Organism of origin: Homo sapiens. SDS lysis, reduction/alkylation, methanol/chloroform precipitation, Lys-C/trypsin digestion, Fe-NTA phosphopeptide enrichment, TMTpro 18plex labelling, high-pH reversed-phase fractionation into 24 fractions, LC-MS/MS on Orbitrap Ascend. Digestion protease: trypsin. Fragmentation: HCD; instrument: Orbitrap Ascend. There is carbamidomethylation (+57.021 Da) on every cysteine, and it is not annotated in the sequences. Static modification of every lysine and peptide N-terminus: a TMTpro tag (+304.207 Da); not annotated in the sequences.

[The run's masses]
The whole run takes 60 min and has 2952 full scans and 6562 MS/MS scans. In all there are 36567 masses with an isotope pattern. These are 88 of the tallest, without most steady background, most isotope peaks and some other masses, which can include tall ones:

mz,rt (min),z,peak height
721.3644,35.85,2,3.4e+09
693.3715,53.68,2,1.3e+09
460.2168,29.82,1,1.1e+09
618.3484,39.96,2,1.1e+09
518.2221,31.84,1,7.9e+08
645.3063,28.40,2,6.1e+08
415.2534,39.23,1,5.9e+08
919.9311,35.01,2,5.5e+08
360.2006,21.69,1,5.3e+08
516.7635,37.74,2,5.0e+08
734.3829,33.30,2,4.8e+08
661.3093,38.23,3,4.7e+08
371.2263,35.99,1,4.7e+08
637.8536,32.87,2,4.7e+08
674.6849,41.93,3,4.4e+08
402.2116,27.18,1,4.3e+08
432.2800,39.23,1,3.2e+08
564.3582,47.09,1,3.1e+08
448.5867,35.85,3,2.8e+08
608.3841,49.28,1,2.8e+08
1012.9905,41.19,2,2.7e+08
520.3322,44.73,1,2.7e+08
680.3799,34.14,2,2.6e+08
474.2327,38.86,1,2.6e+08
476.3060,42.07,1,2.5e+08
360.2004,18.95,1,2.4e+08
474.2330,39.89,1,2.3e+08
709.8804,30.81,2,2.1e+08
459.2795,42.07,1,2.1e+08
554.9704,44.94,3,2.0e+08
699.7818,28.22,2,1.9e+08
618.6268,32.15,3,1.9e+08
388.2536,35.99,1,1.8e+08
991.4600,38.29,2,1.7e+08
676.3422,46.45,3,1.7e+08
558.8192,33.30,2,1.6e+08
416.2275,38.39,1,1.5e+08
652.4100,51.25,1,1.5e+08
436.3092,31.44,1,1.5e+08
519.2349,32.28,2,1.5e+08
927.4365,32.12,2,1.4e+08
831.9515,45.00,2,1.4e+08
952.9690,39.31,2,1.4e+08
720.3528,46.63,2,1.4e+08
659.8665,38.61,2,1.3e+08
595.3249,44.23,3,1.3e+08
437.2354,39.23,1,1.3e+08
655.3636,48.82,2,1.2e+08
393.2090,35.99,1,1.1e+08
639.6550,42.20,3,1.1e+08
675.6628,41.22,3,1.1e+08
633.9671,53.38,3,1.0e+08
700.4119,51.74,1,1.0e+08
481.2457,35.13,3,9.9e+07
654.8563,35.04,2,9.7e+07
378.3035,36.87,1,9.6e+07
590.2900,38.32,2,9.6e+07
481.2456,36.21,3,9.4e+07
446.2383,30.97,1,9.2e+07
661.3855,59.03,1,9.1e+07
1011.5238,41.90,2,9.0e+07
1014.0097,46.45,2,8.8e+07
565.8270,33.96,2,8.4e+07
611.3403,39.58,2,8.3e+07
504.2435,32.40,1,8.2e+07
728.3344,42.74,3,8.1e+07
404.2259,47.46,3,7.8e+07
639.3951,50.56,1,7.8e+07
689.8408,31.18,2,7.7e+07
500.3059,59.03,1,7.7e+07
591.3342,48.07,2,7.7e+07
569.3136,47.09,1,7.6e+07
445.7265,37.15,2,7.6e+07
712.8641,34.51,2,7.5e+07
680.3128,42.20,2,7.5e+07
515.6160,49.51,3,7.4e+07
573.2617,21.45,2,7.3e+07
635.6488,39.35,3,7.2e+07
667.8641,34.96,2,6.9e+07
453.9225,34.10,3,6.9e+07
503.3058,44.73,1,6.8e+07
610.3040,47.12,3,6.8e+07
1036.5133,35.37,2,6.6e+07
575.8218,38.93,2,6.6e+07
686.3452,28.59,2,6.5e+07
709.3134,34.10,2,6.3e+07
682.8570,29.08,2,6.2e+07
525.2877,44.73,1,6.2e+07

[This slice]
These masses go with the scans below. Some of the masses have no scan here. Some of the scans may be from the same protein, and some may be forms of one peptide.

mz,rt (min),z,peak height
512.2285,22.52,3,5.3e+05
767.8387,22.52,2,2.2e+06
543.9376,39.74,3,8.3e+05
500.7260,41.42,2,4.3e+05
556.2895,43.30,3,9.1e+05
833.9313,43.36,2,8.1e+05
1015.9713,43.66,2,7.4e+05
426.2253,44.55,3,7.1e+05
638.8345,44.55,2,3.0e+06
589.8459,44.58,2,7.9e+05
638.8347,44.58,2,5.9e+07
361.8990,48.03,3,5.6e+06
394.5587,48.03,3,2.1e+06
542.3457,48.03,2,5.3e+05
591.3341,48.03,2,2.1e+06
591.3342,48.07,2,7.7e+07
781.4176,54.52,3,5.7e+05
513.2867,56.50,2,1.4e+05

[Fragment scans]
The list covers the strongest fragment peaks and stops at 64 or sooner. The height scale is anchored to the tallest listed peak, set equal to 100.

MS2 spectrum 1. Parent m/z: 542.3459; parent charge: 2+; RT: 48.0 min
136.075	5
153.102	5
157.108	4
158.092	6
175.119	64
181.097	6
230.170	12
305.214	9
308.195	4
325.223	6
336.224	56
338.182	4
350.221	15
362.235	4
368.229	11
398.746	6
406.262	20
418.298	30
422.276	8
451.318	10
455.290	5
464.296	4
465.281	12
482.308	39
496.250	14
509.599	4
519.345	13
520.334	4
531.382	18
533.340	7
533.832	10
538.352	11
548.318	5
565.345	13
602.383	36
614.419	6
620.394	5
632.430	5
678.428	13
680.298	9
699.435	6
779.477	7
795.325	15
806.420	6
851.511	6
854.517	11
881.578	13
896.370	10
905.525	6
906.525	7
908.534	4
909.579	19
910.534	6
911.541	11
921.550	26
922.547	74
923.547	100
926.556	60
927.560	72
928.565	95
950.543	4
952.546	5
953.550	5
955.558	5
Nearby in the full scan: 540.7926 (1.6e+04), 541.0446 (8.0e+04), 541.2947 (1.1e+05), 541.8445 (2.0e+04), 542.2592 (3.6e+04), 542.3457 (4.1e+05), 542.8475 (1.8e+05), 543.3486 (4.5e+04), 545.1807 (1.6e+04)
ID: TLT[-18.0106]PPLR
Chance of being right: 90%
Interpreted peaks: y1-H2O (157.108), y1-NH3 (158.092), y1 (175.119), cleaved tag (305.214), internal PPL (308.195), y3-NH3 (368.229), b1 (406.262), y4-H2O (464.296), y4-NH3 (465.281), y4 (482.308), b2 (519.345), parent-H2O²⁺ (533.340), parent-NH3²⁺ (533.832), y5-NH3 (548.318), y5 (565.345), b3 (602.383), y6 (678.428), b4 (699.435), a6 (881.578), b6 (909.579)

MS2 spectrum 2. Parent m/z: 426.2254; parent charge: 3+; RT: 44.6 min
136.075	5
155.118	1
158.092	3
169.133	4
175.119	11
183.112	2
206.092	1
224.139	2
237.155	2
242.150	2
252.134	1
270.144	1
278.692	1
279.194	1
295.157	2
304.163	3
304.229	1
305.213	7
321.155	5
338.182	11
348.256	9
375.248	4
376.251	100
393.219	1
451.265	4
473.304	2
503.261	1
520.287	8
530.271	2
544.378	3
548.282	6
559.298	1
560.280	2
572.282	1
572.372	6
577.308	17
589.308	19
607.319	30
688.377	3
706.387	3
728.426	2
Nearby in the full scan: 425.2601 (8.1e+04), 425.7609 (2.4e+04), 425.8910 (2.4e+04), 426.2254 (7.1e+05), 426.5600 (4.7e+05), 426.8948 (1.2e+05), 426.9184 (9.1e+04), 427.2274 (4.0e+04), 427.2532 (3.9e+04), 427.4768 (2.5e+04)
ID: APVSS[+79.9663]LYR
Chance of being right: 85%
Other possibilities: APVS[+79.9663]SLYR, 10%
Localization is not certain.
Interpreted peaks, taking the likeliest candidate: immonium Y (136.075), y1-NH3 (158.092), y1 (175.119), y5-H3PO4²⁺ (304.163), cleaved tag (305.213), y2-NH3 (321.155), y2 (338.182), a1 (348.256), b1 (376.251), y3 (451.265), b2 (473.304), y4-H3PO4 (520.287), a3 (544.378), b3 (572.372), y5-H3PO4 (607.319), y6-H3PO4 (706.387), b5-H3PO4 (728.426)

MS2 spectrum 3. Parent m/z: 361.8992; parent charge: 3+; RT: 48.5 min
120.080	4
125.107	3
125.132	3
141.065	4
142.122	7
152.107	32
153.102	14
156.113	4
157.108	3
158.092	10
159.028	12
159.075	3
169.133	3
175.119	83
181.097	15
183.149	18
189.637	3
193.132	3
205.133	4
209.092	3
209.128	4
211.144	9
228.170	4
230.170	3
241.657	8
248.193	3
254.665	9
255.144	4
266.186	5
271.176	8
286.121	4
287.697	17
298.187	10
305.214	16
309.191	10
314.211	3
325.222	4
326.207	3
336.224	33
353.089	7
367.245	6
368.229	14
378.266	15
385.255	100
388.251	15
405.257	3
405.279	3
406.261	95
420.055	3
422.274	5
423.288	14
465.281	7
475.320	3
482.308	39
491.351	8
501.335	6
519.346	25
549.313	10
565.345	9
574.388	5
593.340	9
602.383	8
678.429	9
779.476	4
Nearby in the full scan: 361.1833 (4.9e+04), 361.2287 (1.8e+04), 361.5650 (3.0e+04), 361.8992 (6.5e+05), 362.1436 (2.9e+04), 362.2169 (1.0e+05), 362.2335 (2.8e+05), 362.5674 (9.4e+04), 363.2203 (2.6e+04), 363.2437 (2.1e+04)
The same neutral mass as scan 1, in a different charge state. Recurring here: scan 1's b1, b2, b3, y1, y4, y5 and y6.
ID: TLT[-18.0106]PPLR
Chance of being right: 90%
Interpreted peaks: internal T[-18.0106]P-CO (153.102), y1-H2O (157.108), y1-NH3 (158.092), y1 (175.119), internal T[-18.0106]P (181.097), internal PL-CO (183.149), y3²⁺ (193.132), internal PL (211.144), y4²⁺ (241.657), y2-NH3 (271.176), cleaved tag (305.214), y3-H2O (367.245), y3-NH3 (368.229), a1 (378.266), y3 (385.255), b1 (406.261), y4-NH3 (465.281), y4 (482.308), a2 (491.351), b2-H2O (501.335), b2 (519.346), y5 (565.345), a3 (574.388), b3 (602.383), y6 (678.429)

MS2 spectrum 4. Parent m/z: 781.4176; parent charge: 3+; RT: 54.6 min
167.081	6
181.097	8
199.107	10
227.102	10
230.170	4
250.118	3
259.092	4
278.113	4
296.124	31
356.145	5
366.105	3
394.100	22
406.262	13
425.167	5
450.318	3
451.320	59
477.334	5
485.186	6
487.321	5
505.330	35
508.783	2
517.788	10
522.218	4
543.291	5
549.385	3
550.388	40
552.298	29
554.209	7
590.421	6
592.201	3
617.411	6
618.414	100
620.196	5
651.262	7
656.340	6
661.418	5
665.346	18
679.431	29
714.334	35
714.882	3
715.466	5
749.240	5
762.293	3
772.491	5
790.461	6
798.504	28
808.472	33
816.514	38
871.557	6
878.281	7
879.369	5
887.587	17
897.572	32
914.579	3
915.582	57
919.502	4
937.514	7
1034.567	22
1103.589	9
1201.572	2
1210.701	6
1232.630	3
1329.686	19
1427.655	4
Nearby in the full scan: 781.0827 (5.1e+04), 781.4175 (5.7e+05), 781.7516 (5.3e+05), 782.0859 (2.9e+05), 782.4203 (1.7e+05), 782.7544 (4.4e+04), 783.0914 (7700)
ID: TVLPTVPES[+79.9663]PEEEVK
Chance of being right: 99%
Interpreted peaks: internal PT-H2O (181.097), internal PT (199.107), internal PE (227.102), internal EE (259.092), internal PEE (356.145), internal PES[+79.9663] (394.100), b1 (406.262), y1 (451.320), a2 (477.334), internal PEEE (485.186), b2-H2O (487.321), b2 (505.330), y6-H2O²⁺ (508.783), y6²⁺ (517.788), y2 (550.388), y7-H3PO4²⁺ (552.298), a3 (590.421), b3 (618.414), internal PES[+79.9663]PE (620.196), y3-H2O (661.418), y9-H3PO4²⁺ (665.346), y3 (679.431), y9²⁺ (714.334), y10-H3PO4²⁺ (714.882), b4 (715.466), internal PES[+79.9663]PEE (749.240), y4-H2O (790.461), b5-H2O (798.504), y4 (808.472), b5 (816.514), a6 (887.587), b6-H2O (897.572), b6 (915.582), y5-H2O (919.502), y5 (937.514), y6 (1034.567), y7-H3PO4 (1103.589), y7 (1201.572), b9-H3PO4 (1210.701), y8-H3PO4 (1232.630), y9-H3PO4 (1329.686), y9 (1427.655)

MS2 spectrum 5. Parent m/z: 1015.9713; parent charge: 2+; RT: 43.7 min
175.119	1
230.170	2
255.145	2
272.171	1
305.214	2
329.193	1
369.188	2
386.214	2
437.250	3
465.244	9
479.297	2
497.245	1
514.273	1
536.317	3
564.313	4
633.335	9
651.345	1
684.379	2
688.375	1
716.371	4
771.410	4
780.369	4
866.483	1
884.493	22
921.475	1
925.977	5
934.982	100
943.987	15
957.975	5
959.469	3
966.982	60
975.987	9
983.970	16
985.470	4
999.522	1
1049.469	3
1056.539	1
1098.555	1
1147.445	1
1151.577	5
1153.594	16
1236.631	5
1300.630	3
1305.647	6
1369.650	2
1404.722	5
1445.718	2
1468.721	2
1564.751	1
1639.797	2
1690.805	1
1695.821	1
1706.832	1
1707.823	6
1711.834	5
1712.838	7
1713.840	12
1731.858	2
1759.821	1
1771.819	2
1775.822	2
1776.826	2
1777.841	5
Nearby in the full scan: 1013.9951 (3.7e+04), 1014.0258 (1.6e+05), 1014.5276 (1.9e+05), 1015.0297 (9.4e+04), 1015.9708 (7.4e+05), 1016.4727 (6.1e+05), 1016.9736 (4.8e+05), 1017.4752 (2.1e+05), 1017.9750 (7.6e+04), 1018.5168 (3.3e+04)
ID: CVS[+79.9663]M[+15.9949]PGDISGLQGGPR
Chance of being right: 99%
Interpreted peaks: y1 (175.119), y2-NH3 (255.145), y2 (272.171), cleaved tag (305.214), y3 (329.193), y4-NH3 (369.188), y4 (386.214), a1 (437.250), b1 (465.244), y5-NH3 (497.245), y5 (514.273), a2 (536.317), b2 (564.313), b3-H3PO4 (633.335), y7 (684.379), y8 (771.410), b4-H3PO4 (780.369), y9-H2O (866.483), y9 (884.493), parent-H3PO4²⁺ (966.982), parent-CH4SO²⁺ (983.970), y10 (999.522), b7-H3PO4 (1049.469), y11 (1056.539), b7 (1147.445), y12 (1153.594), y13-CH4SO (1236.631), y13 (1300.630), y14-H3PO4 (1369.650), y15-H3PO4 (1468.721)

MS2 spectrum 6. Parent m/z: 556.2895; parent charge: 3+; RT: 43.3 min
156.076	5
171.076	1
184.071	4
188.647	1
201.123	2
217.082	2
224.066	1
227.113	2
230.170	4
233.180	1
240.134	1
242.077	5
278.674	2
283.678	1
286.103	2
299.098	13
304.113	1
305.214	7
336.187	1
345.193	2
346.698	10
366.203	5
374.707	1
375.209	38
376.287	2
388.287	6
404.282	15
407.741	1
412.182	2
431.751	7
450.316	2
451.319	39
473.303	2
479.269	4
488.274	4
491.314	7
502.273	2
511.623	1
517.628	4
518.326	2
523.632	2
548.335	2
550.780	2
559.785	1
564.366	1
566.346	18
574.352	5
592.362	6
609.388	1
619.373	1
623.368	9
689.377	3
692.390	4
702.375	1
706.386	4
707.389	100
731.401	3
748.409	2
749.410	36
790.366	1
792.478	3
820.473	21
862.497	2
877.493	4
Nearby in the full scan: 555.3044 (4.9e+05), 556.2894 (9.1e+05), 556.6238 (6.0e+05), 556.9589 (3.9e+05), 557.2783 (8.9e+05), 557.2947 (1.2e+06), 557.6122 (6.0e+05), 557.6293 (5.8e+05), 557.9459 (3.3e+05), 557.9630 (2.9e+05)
ID: VSTDLGS[+79.9663]GDK
Chance of being right: 99%
Interpreted peaks: internal TD (217.082), y2²⁺ (283.678), internal STD-H2O (286.103), internal STD (304.113), cleaved tag (305.214), y4-H3PO4²⁺ (346.698), y5-H3PO4²⁺ (375.209), a1 (376.287), b1 (404.282), y6-H3PO4²⁺ (431.751), y1 (451.319), b2-H2O (473.303), b2 (491.314), parent-H3PO4³⁺ (523.632), y2-H2O (548.335), a3 (564.366), y2 (566.346), b3-H2O (574.352), b3 (592.362), y3 (623.368), b4-H2O (689.377), y4-H3PO4 (692.390), b4 (707.389), y5-H3PO4 (749.410), y4 (790.366), a5 (792.478), b5 (820.473), y6-H3PO4 (862.497), b6 (877.493)

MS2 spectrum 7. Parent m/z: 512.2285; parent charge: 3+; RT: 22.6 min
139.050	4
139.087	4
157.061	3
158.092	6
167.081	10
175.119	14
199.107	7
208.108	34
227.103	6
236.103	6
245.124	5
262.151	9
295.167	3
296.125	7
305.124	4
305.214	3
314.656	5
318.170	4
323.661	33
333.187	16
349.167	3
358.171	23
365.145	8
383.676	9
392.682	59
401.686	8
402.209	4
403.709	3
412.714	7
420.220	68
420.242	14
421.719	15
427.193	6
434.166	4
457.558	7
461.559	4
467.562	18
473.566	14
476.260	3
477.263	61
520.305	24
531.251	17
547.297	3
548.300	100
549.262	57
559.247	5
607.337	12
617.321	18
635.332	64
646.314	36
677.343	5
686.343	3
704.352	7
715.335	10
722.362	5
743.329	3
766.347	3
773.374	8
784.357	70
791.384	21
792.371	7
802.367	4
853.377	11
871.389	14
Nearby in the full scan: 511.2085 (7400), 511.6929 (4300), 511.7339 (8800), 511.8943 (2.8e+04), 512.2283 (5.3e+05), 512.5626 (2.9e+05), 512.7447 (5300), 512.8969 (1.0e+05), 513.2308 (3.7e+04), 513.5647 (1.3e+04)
ID: DGASSS[+79.9663]PESASR
Chance of being right: 99%
Interpreted peaks: y1-NH3 (158.092), y1 (175.119), internal PE-CO (199.107), internal PE (227.103), y2-NH3 (245.124), y2 (262.151), cleaved tag (305.214), y6-H2O²⁺ (314.656), y6²⁺ (323.661), y3 (333.187), y7-H3PO4²⁺ (358.171), y8-H3PO4²⁺ (401.686), y4-H2O (402.209), y4 (420.220), b1 (420.242), b2 (477.263), a3 (520.305), y5-H2O (531.251), b3 (548.300), y5 (549.262), a4 (607.337), b4-H2O (617.321), b4 (635.332), y6 (646.314), b5-H2O (704.352), y7-H3PO4 (715.335), b5 (722.362), b6-H3PO4 (791.384), y8-H3PO4 (802.367)

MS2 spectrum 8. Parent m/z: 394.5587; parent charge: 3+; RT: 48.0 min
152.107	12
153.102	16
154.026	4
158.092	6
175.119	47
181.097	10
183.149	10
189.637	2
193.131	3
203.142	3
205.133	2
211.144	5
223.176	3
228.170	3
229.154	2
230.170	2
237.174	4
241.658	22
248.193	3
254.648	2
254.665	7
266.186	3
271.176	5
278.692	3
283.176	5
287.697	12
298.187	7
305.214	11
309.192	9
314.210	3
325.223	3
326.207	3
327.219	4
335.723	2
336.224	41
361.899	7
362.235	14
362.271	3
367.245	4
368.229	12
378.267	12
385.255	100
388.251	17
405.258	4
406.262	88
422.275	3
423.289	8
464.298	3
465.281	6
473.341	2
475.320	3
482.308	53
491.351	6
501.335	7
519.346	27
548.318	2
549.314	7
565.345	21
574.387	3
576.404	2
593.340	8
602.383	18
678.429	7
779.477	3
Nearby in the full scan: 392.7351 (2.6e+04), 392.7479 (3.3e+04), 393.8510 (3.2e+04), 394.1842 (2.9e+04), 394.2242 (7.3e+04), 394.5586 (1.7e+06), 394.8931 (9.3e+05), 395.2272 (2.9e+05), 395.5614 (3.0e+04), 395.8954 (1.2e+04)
Relative to scan 1, the neutral mass is about 97.98 Da heavier. Shared peaks include scan 1's b1, b2, y1 and y4.
ID: TLT[+79.9663]PPLR
Chance of being right: 99%
Interpreted peaks: y1-NH3 (158.092), y1 (175.119), internal PL-CO (183.149), y3²⁺ (193.131), internal PL (211.144), y4²⁺ (241.658), y2-NH3 (271.176), y5-H3PO4²⁺ (283.176), cleaved tag (305.214), parent-H3PO4³⁺ (361.899), y3-H2O (367.245), y3-NH3 (368.229), a1 (378.267), y3 (385.255), b1 (406.262), y4-H2O (464.298), y4-NH3 (465.281), y4 (482.308), a2 (491.351), b2-H2O (501.335), b2 (519.346), y5-H3PO4 (565.345), b3-H3PO4 (602.383), y6-H3PO4 (678.429)

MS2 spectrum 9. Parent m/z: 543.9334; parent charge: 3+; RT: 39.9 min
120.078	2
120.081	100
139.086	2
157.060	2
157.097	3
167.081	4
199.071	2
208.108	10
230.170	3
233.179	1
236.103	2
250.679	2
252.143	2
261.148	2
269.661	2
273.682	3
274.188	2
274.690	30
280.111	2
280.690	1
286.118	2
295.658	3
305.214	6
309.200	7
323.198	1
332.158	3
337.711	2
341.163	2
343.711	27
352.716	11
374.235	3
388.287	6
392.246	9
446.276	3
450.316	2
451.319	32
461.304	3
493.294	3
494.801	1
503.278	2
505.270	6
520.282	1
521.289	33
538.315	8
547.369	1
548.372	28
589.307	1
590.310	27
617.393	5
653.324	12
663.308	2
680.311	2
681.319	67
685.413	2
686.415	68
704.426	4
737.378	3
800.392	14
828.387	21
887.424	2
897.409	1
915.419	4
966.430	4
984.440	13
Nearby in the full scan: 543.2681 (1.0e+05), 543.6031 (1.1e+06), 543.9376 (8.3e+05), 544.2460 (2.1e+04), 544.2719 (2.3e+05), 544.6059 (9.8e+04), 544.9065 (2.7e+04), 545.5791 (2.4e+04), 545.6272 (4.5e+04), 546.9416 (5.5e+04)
ID: SECFSS[+79.9663]PK
Chance of being right: 99%
Interpreted peaks: immonium F (120.081), y2²⁺ (274.690), cleaved tag (305.214), y3-H3PO4²⁺ (309.200), y4-H3PO4²⁺ (352.716), b1 (392.246), y1 (451.319), a2 (493.294), b2-H2O (503.278), b2 (521.289), y2 (548.372), y3-H3PO4 (617.393), a3 (653.324), b3-H2O (663.308), b3 (681.319), y4-H3PO4 (704.426), a4 (800.392), b4 (828.387), a5 (887.424), b5-H2O (897.409), b5 (915.419), b6-H3PO4 (984.440)

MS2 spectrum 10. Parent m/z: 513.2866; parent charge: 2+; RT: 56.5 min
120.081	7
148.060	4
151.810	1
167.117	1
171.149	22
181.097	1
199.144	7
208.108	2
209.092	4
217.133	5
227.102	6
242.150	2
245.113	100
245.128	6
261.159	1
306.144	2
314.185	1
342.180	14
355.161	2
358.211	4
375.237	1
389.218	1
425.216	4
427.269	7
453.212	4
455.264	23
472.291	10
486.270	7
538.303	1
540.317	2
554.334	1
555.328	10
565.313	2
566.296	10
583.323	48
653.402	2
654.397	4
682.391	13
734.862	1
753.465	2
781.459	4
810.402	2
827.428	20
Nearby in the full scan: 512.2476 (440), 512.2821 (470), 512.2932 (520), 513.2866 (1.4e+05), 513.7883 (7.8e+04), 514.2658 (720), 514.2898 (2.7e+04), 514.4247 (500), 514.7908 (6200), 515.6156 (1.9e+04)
ID: no confident match

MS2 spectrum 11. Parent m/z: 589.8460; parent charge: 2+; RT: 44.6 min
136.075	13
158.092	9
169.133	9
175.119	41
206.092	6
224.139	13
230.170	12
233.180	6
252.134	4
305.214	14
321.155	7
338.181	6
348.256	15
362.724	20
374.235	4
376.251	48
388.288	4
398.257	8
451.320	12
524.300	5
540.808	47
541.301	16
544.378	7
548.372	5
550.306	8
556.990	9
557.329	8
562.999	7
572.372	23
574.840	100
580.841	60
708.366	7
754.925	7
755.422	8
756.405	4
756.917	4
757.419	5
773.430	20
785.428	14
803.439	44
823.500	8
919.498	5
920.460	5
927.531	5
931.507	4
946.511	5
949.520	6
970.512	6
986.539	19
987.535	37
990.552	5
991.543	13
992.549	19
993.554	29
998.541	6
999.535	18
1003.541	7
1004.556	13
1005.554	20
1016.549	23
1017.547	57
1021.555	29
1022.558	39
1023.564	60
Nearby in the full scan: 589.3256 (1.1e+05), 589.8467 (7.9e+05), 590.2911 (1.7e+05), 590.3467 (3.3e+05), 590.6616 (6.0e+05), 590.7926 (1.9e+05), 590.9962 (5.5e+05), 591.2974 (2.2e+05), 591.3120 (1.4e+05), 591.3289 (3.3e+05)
ID: APVSS[-18.0106]LYR
Chance of being right: 45%
Other possibilities: APVS[-18.0106]SLYR, 45%
Localization is not certain.
Interpreted peaks, taking the likeliest candidate: immonium Y (136.075), y1-NH3 (158.092), y1 (175.119), y4-NH3²⁺ (252.134), cleaved tag (305.214), y2-NH3 (321.155), y2 (338.181), a1 (348.256), b1 (376.251), a3 (544.378), b3 (572.372), parent-H2O²⁺ (580.841), y7-H2O (785.428), y7 (803.439), b6-H2O (823.500)

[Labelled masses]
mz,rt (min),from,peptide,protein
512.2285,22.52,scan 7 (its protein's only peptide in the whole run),DGASSS[+79.9663]PESASR,VGLL4 (rests on one peptide)
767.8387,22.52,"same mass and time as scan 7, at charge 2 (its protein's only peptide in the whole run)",DGASSS[+79.9663]PESASR,VGLL4 (rests on one peptide)
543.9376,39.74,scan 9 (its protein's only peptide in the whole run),SECFSS[+79.9663]PK,OBI1 (rests on one peptide)
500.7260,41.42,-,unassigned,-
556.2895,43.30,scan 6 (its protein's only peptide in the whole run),VSTDLGS[+79.9663]GDK,LZIC (rests on one peptide)
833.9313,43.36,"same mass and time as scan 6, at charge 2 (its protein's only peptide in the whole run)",VSTDLGS[+79.9663]GDK,LZIC (rests on one peptide)
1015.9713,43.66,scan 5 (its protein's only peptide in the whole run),CVS[+79.9663]M[+15.9949]PGDISGLQGGPR,PNPLA6 (rests on one peptide)
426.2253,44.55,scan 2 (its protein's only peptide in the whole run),APVSS[+79.9663]LYR (site uncertain),PCDHGC3 (rests on one peptide)
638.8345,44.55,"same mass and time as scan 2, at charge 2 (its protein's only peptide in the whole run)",APVSS[+79.9663]LYR (site uncertain),PCDHGC3 (rests on one peptide)
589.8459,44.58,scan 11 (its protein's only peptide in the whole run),APVSS[-18.0106]LYR (site uncertain),PCDHGC3 (rests on one peptide)
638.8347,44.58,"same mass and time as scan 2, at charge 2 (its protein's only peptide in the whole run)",APVSS[+79.9663]LYR (site uncertain),PCDHGC3 (rests on one peptide)
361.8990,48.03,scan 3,TLT[-18.0106]PPLR,ZC3H13
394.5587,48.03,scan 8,TLT[+79.9663]PPLR,ZC3H13
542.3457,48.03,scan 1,TLT[-18.0106]PPLR,ZC3H13
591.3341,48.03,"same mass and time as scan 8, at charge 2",TLT[+79.9663]PPLR,ZC3H13
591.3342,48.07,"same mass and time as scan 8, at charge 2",TLT[+79.9663]PPLR,ZC3H13
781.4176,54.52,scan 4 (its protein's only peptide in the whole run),TVLPTVPES[+79.9663]PEEEVK,ZC3H11A (rests on one peptide)
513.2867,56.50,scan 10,unassigned,-